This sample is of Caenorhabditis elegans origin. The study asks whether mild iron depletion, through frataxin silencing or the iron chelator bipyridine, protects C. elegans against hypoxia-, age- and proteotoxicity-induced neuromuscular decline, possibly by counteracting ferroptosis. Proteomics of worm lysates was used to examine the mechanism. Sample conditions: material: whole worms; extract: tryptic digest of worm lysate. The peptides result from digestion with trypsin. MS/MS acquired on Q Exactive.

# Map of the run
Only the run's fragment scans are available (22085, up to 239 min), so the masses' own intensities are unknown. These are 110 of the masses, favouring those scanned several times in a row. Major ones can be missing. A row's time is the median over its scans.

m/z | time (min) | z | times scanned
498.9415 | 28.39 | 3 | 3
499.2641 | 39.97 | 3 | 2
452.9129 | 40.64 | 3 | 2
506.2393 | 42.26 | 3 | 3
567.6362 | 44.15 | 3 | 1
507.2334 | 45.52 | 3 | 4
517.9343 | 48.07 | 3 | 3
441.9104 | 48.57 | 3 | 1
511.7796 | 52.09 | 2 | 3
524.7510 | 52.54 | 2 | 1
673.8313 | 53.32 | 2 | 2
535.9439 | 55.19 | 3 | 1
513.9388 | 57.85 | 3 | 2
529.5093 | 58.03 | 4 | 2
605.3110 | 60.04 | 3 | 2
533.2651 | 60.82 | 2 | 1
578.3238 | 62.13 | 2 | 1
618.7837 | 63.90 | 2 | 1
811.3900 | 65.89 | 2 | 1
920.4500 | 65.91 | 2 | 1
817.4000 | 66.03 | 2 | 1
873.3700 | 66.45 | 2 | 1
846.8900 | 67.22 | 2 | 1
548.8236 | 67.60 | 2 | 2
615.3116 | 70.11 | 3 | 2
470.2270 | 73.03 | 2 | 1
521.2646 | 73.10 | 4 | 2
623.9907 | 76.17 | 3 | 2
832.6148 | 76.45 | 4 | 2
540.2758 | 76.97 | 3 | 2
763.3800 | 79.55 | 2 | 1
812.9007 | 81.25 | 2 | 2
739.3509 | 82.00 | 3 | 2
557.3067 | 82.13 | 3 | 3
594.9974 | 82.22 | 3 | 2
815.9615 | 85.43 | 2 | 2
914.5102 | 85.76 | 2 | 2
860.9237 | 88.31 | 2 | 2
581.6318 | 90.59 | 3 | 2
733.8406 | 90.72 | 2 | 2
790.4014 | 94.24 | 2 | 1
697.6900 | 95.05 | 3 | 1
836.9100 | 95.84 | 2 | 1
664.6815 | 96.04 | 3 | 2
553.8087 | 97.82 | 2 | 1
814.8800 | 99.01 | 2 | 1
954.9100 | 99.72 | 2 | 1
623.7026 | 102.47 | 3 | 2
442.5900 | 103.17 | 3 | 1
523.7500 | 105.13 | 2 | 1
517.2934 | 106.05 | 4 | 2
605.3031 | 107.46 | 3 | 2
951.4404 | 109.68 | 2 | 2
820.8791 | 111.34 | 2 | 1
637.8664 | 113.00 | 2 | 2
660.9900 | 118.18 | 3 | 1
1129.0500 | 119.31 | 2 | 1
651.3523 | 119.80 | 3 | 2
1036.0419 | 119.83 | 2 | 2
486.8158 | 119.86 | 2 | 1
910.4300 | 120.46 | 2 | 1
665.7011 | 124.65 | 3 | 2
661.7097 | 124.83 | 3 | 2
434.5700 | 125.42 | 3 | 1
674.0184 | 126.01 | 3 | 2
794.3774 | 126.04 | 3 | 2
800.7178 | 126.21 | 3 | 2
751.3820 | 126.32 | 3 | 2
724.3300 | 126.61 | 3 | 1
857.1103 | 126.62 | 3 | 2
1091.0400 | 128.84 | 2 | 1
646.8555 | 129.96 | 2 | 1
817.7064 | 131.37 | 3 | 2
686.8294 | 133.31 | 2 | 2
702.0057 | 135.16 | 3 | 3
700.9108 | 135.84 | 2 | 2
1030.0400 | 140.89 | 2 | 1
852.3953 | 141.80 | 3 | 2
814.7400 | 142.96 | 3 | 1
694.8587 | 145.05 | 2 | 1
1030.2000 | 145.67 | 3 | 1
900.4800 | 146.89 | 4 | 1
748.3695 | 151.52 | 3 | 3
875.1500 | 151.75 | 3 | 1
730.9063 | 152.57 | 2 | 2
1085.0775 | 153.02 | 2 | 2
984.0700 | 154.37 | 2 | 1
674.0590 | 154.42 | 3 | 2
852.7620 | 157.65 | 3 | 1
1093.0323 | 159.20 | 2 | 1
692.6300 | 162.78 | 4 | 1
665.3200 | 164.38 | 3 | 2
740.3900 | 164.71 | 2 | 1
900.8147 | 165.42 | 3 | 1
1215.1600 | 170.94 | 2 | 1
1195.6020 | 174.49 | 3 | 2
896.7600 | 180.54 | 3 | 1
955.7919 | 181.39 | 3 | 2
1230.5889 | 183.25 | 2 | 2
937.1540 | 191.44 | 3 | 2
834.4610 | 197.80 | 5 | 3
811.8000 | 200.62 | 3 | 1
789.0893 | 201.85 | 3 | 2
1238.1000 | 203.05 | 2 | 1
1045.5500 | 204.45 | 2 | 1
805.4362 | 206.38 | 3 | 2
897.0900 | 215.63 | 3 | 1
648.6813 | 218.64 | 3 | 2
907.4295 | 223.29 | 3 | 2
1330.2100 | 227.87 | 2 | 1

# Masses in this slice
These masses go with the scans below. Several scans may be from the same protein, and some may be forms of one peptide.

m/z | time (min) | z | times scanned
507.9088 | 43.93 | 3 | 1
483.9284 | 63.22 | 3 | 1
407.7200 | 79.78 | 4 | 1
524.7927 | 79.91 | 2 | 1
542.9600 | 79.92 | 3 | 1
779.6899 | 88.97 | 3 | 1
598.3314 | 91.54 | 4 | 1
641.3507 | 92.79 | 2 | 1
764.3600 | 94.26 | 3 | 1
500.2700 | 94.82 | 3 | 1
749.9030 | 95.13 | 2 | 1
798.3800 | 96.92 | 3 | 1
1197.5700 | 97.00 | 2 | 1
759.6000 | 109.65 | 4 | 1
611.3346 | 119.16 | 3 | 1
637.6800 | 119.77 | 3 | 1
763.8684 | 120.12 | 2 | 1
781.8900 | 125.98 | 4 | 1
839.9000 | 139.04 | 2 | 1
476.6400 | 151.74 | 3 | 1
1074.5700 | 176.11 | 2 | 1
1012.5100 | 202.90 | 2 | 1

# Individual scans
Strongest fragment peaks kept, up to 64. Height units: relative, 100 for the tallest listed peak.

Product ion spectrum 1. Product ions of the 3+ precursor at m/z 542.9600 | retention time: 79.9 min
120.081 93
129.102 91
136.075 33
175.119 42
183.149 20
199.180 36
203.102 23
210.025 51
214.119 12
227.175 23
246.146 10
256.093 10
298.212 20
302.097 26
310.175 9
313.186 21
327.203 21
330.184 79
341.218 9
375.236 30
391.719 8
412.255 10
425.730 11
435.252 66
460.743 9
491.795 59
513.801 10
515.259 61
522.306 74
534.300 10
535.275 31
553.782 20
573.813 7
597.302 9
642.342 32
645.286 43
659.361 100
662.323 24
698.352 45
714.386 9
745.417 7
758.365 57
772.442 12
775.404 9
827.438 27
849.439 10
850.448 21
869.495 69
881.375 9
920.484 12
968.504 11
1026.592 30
Peptide: GSAKDADLPLHFSIR (high, 99%)
Explained peaks: [(120.081, "imm F"), (175.119, "y1"), (302.097, "int DAD"), (330.184, "y5^2"), (375.236, "y3"), (435.252, "y7^2"), (491.795, "y8^2"), (522.306, "y4"), (642.342, "y11^2"), (645.286, "b7"), (659.361, "y5"), (758.365, "b8"), (772.442, "y6"), (869.495, "y7"), (968.504, "b10")]

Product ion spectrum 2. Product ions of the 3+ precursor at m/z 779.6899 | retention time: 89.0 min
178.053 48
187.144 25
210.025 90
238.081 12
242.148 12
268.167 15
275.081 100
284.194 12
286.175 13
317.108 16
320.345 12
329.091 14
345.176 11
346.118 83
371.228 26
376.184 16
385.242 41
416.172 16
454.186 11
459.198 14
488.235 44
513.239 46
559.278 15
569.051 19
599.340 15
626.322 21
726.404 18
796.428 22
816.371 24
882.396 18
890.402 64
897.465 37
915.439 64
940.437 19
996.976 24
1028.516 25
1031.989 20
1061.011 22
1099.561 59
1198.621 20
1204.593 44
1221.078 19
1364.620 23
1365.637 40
Peptide: NC[Carbamidomethyl]ALVSNDVC[Carbamidomethyl]SGYTAVLHNDK (high, 99%)
Explained peaks: [(275.081, "b2"), (284.194, "int ALV"), (317.108, "int SND"), (329.091, "b3-NH3"), (346.118, "b3"), (371.228, "int ALVS"), (376.184, "y3"), (385.242, "int TAVL"), (416.172, "int VSND"), (459.198, "b4"), (513.239, "y4"), (559.278, "y10^2"), (626.322, "y5"), (796.428, "y7"), (890.402, "y16^2"), (897.465, "y8"), (1031.989, "y19^2"), (1099.561, "y10-H2O"), (1204.593, "y11"), (1364.620, "y12")]

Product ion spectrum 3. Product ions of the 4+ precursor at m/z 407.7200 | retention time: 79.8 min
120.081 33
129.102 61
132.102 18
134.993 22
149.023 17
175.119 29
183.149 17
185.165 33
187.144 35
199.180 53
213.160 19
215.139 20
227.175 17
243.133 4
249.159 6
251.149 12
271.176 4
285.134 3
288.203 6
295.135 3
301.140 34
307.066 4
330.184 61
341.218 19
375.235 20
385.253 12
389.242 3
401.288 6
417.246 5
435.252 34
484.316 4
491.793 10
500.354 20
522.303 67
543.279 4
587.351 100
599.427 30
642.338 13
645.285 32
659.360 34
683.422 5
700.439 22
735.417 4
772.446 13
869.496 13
Peptide: GSAKDADLPLHFSIR via the M+1 peak (high, 99%)
Explained peaks: [(120.081, "imm F"), (175.119, "y1"), (271.176, "y2-NH3"), (288.203, "y2"), (330.184, "y5^2"), (375.235, "y3"), (435.252, "y7^2"), (491.793, "y8^2"), (522.303, "y4"), (642.338, "y11^2"), (645.285, "b7"), (659.360, "y5"), (772.446, "y6"), (869.496, "y7")]

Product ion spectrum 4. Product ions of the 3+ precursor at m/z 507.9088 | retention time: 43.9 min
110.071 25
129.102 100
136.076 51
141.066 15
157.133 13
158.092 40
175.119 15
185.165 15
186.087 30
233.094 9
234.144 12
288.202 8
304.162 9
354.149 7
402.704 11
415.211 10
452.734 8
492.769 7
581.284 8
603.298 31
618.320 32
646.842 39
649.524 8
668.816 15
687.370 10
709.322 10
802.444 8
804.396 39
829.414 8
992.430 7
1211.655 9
Peptide: NAMTSNVWGKEER (high, 99%)
Explained peaks: [(158.092, "a2"), (175.119, "y1"), (186.087, "b2"), (304.162, "y2"), (402.704, "y6^2"), (603.298, "y10^2"), (618.320, "y5"), (668.816, "y11^2"), (804.396, "y6")]

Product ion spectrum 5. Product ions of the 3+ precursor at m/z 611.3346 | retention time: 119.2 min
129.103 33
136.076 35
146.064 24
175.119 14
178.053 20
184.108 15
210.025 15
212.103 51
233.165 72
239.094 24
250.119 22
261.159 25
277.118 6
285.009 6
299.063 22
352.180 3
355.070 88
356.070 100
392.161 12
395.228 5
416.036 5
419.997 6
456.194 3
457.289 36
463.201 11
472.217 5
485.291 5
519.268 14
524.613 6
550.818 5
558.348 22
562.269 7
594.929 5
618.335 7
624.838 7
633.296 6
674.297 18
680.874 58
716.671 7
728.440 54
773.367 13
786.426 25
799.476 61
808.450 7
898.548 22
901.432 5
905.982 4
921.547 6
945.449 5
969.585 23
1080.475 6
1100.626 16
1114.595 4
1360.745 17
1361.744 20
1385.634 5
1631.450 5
Peptide: IFPNPYMAVAGLTPGKR (high, 99%)
Explained peaks: [(136.076, "imm Y"), (175.119, "y1"), (184.108, "int PN-CO"), (212.103, "int PN"), (233.165, "a2"), (261.159, "b2"), (457.289, "y4"), (463.201, "int PYMA"), (472.217, "int PNPY"), (485.291, "y10^2"), (550.818, "y11^2"), (562.269, "int PYMAV"), (674.297, "int PNPYMA"), (680.874, "y13^2"), (728.440, "y7"), (786.426, "y15^2"), (799.476, "y8"), (898.548, "y9"), (969.585, "y10"), (1100.626, "y11"), (1360.745, "y13"), (1361.744, "y13 M+1")]

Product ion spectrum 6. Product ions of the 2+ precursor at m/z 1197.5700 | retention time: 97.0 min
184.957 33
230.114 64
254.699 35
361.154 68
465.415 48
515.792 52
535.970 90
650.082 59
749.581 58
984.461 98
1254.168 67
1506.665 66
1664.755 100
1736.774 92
Peptide: TQMLALASAAYSSNPQHC[Carbamidomethyl]LDSK via the M+1 peak (low, 60%)
Explained peaks: [(230.114, "b2"), (361.154, "b3"), (984.461, "y8"), (1506.665, "y13"), (1664.755, "y15")]

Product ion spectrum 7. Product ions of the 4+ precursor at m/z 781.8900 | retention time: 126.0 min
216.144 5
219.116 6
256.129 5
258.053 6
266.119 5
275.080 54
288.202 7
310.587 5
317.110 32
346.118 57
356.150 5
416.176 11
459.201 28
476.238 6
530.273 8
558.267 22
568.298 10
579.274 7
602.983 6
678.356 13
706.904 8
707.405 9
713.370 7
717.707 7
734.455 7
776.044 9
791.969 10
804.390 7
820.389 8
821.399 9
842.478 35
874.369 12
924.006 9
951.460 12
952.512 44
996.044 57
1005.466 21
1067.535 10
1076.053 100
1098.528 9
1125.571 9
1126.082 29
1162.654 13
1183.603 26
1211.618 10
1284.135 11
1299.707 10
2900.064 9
Peptide: NC[Carbamidomethyl]ALVSNDVC[Carbamidomethyl]SGYTAVLHNDKAIVISFR via the M+1 peak (fairly high, 95%)
Explained peaks: [(258.053, "b2-NH3"), (275.080, "b2"), (317.110, "int SND"), (346.118, "b3"), (416.176, "int VSND"), (459.201, "b4"), (530.273, "a5"), (558.267, "b5"), (706.904, "y12^2"), (707.405, "y12^2 M+1"), (717.707, "y19^3"), (734.455, "y6"), (842.478, "y15^2"), (874.369, "b8"), (924.006, "y16^2"), (952.512, "y17^2"), (996.044, "y18^2"), (1067.535, "y19-NH3^2"), (1076.053, "y19^2"), (1125.571, "y20^2"), (1126.082, "y20^2 M+1"), (1162.654, "y10"), (1299.707, "y11")]

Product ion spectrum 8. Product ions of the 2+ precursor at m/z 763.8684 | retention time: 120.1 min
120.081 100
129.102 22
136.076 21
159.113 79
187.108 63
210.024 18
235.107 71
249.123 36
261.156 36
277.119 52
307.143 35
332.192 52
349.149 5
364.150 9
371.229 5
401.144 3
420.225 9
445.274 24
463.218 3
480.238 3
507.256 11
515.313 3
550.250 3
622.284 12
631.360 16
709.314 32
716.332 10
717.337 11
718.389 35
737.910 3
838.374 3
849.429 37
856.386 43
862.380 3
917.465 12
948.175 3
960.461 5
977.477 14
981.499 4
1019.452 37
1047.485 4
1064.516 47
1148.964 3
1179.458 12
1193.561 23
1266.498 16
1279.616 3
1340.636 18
Peptide: SVFESQMSWIAGGK (high, 99%)
Explained peaks: [(120.081, "imm F"), (129.102, "y1-H2O"), (159.113, "a2"), (187.108, "b2"), (249.123, "int FE-CO"), (261.156, "y3"), (277.119, "int FE"), (332.192, "y4"), (364.150, "int FES"), (445.274, "y5"), (463.218, "b4"), (480.238, "y9-H2O^2"), (550.250, "b5"), (631.360, "y6"), (718.389, "y7"), (849.429, "y8"), (960.461, "y9-NH3"), (977.477, "y9"), (1047.485, "y10-NH3"), (1064.516, "y10"), (1193.561, "y11"), (1340.636, "y12")]

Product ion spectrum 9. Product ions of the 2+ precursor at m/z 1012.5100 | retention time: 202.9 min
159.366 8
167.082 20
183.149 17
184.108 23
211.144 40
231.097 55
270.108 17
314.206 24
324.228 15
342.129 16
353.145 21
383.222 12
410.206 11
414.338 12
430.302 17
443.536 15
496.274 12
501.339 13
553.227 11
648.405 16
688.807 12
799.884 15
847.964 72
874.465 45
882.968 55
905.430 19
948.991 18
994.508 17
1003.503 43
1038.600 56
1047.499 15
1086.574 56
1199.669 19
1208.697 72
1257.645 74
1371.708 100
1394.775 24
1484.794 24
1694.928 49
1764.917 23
Peptide: QMPDGTWGLYQVFAGLIK (fairly high, 90%)
Explained peaks: [(270.108, "int PDG"), (430.302, "y4"), (501.339, "y5"), (648.405, "y6"), (874.465, "y16-NH3^2"), (882.968, "y16^2"), (1003.503, "precursor-H2O^2"), (1038.600, "y9"), (1208.697, "y11"), (1394.775, "y12"), (1764.917, "y16")]

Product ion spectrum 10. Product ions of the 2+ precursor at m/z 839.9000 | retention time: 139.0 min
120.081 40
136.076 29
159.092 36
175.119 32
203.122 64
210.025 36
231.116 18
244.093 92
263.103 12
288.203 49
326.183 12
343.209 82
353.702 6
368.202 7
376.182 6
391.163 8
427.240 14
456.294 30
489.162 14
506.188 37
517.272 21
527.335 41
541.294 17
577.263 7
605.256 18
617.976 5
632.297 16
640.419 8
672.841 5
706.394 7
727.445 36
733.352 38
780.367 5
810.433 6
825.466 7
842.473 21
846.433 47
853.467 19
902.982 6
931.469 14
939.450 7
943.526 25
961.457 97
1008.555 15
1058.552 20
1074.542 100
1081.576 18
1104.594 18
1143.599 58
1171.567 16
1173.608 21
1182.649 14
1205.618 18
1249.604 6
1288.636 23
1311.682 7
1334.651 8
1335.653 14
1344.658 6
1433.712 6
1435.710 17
Peptide: DQFDVIDLTDNDIR (high, 99%)
Explained peaks: [(120.081, "imm F"), (175.119, "y1"), (244.093, "b2"), (263.103, "int FD"), (288.203, "y2"), (391.163, "b3"), (489.162, "b4-NH3"), (506.188, "b4"), (517.272, "y4"), (577.263, "a5"), (605.256, "b5"), (632.297, "y5"), (733.352, "y6"), (846.433, "y7"), (961.457, "y8"), (1074.542, "y9"), (1173.608, "y10"), (1288.636, "y11"), (1435.710, "y12")]
Likely co-fragmented peptide: MVPNRPGIAFVEFDTDSLAIPAR (3+, m/z 839.44): b2 231.116, y3 343.209, y4 456.294, y7 727.445, y8 842.473, y9 943.526, y10 1058.552, b11 1182.649, y11 1205.618, b12 1311.682, y12 1334.651

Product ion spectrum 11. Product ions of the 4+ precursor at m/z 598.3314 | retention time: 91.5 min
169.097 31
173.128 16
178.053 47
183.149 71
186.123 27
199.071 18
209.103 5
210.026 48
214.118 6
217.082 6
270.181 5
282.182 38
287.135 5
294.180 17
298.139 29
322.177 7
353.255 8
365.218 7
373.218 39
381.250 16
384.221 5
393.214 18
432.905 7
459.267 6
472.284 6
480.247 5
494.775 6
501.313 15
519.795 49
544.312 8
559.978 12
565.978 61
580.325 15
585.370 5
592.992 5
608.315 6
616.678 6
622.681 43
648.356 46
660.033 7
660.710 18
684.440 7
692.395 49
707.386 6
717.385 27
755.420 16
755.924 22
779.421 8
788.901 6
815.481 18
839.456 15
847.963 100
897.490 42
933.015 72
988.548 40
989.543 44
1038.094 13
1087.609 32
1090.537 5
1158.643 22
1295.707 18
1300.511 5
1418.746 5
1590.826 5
Peptide: VSEPLAVGQTIHAVGTLSEKPTR (high, 99%)
Explained peaks: [(169.097, "b2-H2O"), (199.071, "int SE-H2O"), (209.103, "int HA"), (217.082, "int SE"), (282.182, "int PLA"), (287.135, "int GQT"), (298.139, "b3-H2O"), (373.218, "y3"), (381.250, "int PLAV"), (494.775, "y9^2"), (501.313, "y4"), (544.312, "y10^2"), (608.315, "b12-NH3^2"), (648.356, "y12^2"), (660.033, "y19^3"), (692.395, "y20^3"), (717.385, "y6"), (755.420, "y14^2"), (755.924, "y14^2 M+1"), (839.456, "y16-NH3^2"), (847.963, "y16^2"), (897.490, "y17^2"), (933.015, "y18^2"), (988.548, "y9"), (989.543, "y19^2"), (1038.094, "y20^2"), (1087.609, "y10"), (1158.643, "y11"), (1295.707, "y12")]

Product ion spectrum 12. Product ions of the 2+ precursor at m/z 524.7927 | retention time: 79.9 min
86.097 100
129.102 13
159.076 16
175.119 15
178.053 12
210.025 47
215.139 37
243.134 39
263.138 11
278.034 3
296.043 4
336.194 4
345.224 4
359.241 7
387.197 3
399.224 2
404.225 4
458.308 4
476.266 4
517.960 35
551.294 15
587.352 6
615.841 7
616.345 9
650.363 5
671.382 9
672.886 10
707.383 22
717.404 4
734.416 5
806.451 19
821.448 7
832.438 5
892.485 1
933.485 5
Peptide: LEVGVFTQR (high, 99%)
Explained peaks: [(86.097, "imm L/I"), (175.119, "y1"), (215.139, "a2"), (243.134, "b2"), (387.197, "y3-NH3"), (399.224, "b4"), (404.225, "y3"), (551.294, "y4"), (650.363, "y5"), (707.383, "y6"), (806.451, "y7")]

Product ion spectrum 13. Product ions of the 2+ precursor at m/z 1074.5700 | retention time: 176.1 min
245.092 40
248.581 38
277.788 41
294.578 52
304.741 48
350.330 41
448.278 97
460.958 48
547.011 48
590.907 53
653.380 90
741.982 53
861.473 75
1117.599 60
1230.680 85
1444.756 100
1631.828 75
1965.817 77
Peptide: VFLSAWDVQQIDQAVTSLK (low, 60%)
Explained peaks: [(448.278, "y4"), (861.473, "y8"), (1230.680, "y11"), (1444.756, "y13")]

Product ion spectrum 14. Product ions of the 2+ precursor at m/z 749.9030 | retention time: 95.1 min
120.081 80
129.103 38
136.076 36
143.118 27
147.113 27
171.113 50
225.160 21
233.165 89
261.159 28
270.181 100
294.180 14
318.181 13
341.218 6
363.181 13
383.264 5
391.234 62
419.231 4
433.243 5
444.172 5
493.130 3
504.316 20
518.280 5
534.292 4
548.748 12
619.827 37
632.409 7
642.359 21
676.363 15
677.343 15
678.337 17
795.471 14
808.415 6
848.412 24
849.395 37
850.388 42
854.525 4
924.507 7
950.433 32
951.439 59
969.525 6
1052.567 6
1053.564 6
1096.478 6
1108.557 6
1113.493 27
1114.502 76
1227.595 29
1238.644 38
Peptide: FIGEQEYKLPFK (high, 99%)
Explained peaks: [(120.081, "imm F"), (129.103, "y1-H2O"), (136.076, "imm Y"), (143.118, "int IG-CO"), (147.113, "y1"), (171.113, "int IG"), (233.165, "a2"), (261.159, "b2"), (294.180, "y2"), (318.181, "b3"), (391.234, "y3"), (444.172, "int GEQE"), (504.316, "y4"), (518.280, "y8-NH3^2"), (534.292, "int EYKL"), (619.827, "y10^2"), (632.409, "y5"), (676.363, "y11^2"), (795.471, "y6"), (849.395, "b7-H2O"), (924.507, "y7"), (1052.567, "y8"), (1053.564, "y8 M+1"), (1108.557, "b9"), (1238.644, "y10")]

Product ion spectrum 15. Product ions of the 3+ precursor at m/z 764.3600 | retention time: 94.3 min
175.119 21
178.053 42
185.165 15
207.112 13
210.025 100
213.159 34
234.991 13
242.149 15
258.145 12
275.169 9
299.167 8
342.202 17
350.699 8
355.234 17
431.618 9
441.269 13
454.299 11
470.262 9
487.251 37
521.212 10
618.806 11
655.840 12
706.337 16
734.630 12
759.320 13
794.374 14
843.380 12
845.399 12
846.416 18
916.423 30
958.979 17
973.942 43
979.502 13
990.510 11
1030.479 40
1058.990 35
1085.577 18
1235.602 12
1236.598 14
Peptide: SSGLDFVRPNWC[Carbamidomethyl]ITHC[Carbamidomethyl]ADR (fairly high, 90%)
Explained peaks: [(175.119, "y1"), (258.145, "int SGL"), (521.212, "y4"), (706.337, "b7"), (759.320, "y6"), (845.399, "b8-NH3"), (916.423, "y14^2"), (973.942, "y15^2"), (1030.479, "y16^2")]
Likely co-fragmented peptide: VLEVIKDLEPDQK (2+, m/z 763.43): b2 213.159, y2 275.169, b3 342.202, b4 441.269, y4 487.251, y9 1085.577

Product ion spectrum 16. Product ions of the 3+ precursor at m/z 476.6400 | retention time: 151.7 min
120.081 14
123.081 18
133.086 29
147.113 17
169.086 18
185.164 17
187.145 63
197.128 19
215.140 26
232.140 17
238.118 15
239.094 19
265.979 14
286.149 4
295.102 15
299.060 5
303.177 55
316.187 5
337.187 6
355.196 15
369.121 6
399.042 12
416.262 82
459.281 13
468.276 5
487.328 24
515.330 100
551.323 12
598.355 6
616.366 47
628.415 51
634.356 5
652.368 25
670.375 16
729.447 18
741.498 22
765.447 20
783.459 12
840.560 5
Peptide: LTTLIRAATIAKR (low, 40%)
Explained peaks: [(187.145, "a2"), (197.128, "b2-H2O"), (215.140, "b2"), (316.187, "b3"), (487.328, "y4")]

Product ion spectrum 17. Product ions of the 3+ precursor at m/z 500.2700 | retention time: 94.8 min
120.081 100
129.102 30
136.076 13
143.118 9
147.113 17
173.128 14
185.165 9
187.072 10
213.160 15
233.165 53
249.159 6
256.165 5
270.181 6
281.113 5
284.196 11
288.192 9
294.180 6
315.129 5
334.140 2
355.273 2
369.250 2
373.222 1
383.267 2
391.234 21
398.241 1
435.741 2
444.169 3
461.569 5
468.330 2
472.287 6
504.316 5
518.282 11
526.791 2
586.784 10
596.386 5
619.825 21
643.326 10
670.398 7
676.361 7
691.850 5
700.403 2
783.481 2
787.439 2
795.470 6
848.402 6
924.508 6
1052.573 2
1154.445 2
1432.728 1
Same neutral mass as scan 14, in a different charge state and at about the same time. The peaks in common include that scan's y2, y3, y4, y6, y7, y8, y10^2 and y11^2.
Peptide: FIGEQEYKLPFK (high, 99%)
Explained peaks: [(120.081, "imm F"), (129.102, "y1-H2O"), (136.076, "imm Y"), (147.113, "y1"), (187.072, "int GE"), (233.165, "a2"), (294.180, "y2"), (315.129, "int GEQ"), (373.222, "y3-H2O"), (391.234, "y3"), (398.241, "y6^2"), (444.169, "int GEQE"), (504.316, "y4"), (518.282, "y8-NH3^2"), (526.791, "y8^2"), (619.825, "y10^2"), (676.361, "y11^2"), (795.470, "y6"), (924.508, "y7"), (1052.573, "y8")]

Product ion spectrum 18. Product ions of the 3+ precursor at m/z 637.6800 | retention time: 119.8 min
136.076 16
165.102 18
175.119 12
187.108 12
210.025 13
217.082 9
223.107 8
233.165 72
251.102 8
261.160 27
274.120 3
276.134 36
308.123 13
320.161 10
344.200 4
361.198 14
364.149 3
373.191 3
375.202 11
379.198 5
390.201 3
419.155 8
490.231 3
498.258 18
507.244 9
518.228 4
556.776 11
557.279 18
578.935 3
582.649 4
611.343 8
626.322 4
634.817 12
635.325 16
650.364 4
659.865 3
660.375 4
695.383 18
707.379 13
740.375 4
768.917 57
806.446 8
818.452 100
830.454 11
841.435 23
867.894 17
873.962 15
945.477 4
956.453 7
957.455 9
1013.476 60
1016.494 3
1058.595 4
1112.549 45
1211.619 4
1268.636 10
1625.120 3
Compared with scan 12, the neutral mass is about 862.45 Da heavier. Shared peaks include that scan's y1, y5, y6 and y7.
Peptide: FQVFANRLEVGVFTQR (high, 99%)
Explained peaks: [(175.119, "y1"), (276.134, "b2"), (375.202, "b3"), (650.364, "y5"), (659.865, "y11^2"), (695.383, "y12^2"), (707.379, "y6"), (768.917, "y13^2"), (806.446, "y7"), (818.452, "y14^2"), (873.962, "y15-NH3^2")]

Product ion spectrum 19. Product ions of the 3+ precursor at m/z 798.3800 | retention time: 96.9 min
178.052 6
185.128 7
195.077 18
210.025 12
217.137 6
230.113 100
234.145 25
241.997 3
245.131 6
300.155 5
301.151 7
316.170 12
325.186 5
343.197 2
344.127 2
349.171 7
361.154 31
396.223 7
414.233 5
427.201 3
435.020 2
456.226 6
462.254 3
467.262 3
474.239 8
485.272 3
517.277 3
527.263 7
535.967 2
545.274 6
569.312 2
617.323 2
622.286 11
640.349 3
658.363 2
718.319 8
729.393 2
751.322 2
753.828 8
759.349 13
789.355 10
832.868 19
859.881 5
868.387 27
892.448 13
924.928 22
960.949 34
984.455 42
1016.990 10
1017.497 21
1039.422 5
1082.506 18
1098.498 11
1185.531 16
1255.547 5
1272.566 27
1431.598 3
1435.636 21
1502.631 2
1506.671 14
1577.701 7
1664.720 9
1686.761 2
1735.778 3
Peptide: TQMLALASAAYSSNPQHC[Carbamidomethyl]LDSK (high, 99%)
Explained peaks: [(185.128, "int LA"), (217.137, "int ML-CO"), (230.113, "b2"), (234.145, "y2"), (245.131, "int ML"), (301.151, "int ASAA"), (316.170, "int MLA"), (343.197, "int ALAS"), (344.127, "b3-NH3"), (349.171, "y3"), (361.154, "b3"), (456.226, "b4-H2O"), (462.254, "y4"), (474.239, "b4"), (517.277, "a5"), (527.263, "b5-H2O"), (545.274, "b5"), (622.286, "y5"), (640.349, "b6-H2O"), (658.363, "b6"), (718.319, "y12^2"), (729.393, "b7"), (751.322, "int PQHC[Carbamidomethyl]LD"), (753.828, "y13^2"), (759.349, "y6"), (789.355, "y14^2"), (832.868, "y15^2"), (859.881, "y16-NH3^2"), (868.387, "y16^2"), (924.928, "y17^2"), (984.455, "y8"), (1016.990, "y19^2"), (1017.497, "y19^2 M+1"), (1082.506, "y20^2"), (1098.498, "y9"), (1185.531, "y10"), (1255.547, "y11-NH3"), (1272.566, "y11"), (1435.636, "y12"), (1506.671, "y13"), (1577.701, "y14"), (1664.720, "y15"), (1735.778, "y16")]

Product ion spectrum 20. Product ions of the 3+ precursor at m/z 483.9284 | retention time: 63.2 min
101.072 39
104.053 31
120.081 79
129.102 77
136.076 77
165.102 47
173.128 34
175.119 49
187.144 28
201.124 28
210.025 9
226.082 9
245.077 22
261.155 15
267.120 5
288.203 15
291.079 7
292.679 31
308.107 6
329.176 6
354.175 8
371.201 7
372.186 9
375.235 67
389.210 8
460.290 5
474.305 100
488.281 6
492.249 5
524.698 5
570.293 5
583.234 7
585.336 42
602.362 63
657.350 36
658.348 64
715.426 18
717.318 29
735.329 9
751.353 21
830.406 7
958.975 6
Peptide: ENKEYALQVSIR (high, 99%)
Explained peaks: [(101.072, "imm Q"), (136.076, "imm Y"), (173.128, "int SI-CO"), (175.119, "y1"), (201.124, "int SI"), (226.082, "b2-H2O"), (288.203, "y2"), (292.679, "y5-H2O^2"), (354.175, "b3-H2O"), (372.186, "b3"), (375.235, "y3"), (474.305, "y4"), (492.249, "int KEYA"), (585.336, "y5-NH3"), (602.362, "y5"), (717.318, "b6-H2O"), (735.329, "b6"), (830.406, "b7-H2O")]

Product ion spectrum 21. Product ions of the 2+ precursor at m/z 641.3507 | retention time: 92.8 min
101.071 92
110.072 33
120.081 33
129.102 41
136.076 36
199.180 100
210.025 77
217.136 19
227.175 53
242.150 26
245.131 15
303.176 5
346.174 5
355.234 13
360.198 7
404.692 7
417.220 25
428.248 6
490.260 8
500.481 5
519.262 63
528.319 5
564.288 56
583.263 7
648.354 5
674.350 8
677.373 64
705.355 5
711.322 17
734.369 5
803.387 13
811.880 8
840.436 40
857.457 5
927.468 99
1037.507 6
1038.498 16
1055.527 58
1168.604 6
Peptide: ILQSYLFNQR (high, 99%)
Explained peaks: [(101.071, "imm Q"), (120.081, "imm F"), (136.076, "imm Y"), (199.180, "a2"), (227.175, "b2"), (242.150, "int LQ"), (303.176, "y2"), (355.234, "b3"), (417.220, "y3"), (519.262, "y8-H2O^2"), (564.288, "y4"), (677.373, "y5"), (840.436, "y6"), (927.468, "y7"), (1037.507, "y8-H2O"), (1038.498, "y8-NH3"), (1055.527, "y8"), (1168.604, "y9")]

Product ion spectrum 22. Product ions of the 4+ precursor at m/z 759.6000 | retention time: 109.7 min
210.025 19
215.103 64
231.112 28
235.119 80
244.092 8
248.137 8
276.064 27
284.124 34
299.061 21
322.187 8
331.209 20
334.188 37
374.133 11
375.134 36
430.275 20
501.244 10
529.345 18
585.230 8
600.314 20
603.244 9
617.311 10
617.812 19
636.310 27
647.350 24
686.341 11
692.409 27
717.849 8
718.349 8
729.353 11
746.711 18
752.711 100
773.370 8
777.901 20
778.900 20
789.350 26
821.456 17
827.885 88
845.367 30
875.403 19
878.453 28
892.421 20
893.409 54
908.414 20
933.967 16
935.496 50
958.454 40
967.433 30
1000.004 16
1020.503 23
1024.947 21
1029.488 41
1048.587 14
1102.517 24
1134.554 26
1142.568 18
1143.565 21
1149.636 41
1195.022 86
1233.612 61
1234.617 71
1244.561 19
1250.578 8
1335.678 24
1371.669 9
Peptide: unidentified

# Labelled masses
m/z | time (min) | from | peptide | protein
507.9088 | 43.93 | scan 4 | NAMTSNVWGKEER | lec-5
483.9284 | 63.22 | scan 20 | ENKEYALQVSIR | lec-5
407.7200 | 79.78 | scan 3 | GSAKDADLPLHFSIR via the M+1 peak | lec-5
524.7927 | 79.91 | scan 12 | LEVGVFTQR | lec-5
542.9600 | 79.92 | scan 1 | GSAKDADLPLHFSIR | lec-5
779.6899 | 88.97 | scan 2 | NC[Carbamidomethyl]ALVSNDVC[Carbamidomethyl]SGYTAVLHNDK | Fungal lipase-type domain-containing protein (Q19891)
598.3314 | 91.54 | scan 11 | VSEPLAVGQTIHAVGTLSEKPTR | lec-5
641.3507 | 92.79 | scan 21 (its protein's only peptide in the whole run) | ILQSYLFNQR | ule-2 (rests on one peptide)
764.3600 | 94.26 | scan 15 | SSGLDFVRPNWC[Carbamidomethyl]ITHC[Carbamidomethyl]ADR | ZK1320.2
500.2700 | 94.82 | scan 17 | FIGEQEYKLPFK | lec-5
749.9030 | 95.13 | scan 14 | FIGEQEYKLPFK | lec-5
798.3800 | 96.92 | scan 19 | TQMLALASAAYSSNPQHC[Carbamidomethyl]LDSK | Fungal lipase-type domain-containing protein (Q19891)
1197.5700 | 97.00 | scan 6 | TQMLALASAAYSSNPQHC[Carbamidomethyl]LDSK via the M+1 peak (uncertain) | Fungal lipase-type domain-containing protein (Q19891), if the peptide is right
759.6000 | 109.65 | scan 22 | no label | -
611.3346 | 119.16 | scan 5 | IFPNPYMAVAGLTPGKR | lec-5
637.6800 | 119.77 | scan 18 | FQVFANRLEVGVFTQR | lec-5
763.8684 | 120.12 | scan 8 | SVFESQMSWIAGGK | Fungal lipase-type domain-containing protein (Q19891)
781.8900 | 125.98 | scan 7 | NC[Carbamidomethyl]ALVSNDVC[Carbamidomethyl]SGYTAVLHNDKAIVISFR via the M+1 peak | Fungal lipase-type domain-containing protein (Q19891)
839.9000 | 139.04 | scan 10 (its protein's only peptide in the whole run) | DQFDVIDLTDNDIR | mog-2 (rests on one peptide)
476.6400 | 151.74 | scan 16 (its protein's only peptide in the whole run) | LTTLIRAATIAKR (only a guess) | che-12, if the peptide is right (rests on one peptide)
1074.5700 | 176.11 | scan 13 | VFLSAWDVQQIDQAVTSLK (uncertain) | gclm-1, if the peptide is right
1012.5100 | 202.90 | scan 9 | QMPDGTWGLYQVFAGLIK | ZK1320.2

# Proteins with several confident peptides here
- Scans 1, 3, 4, 5, 11, 12, 14, 17, 18 and 20: 8 peptides of Galectin (lec-5, G5EFI4). These scans cover residues 32-43, 46-68, 76-90, 139-154, 181-197, 216-227 and 236-248 of its 314 residues.
- Scans 2, 7, 8 and 19: 4 peptides of Fungal lipase-type domain-containing protein (CELE_F28H7.3, Q19891). These scans cover residues 34-55, 69-96 and 111-124 of its 294 residues. Scan 6 may belong here too.
- Scans 9 and 15: 2 peptides of Uncharacterized protein ZK1320.2 (ZK1320.2, Q09364). These scans cover residues 48-66 and 189-206 of its 208 residues.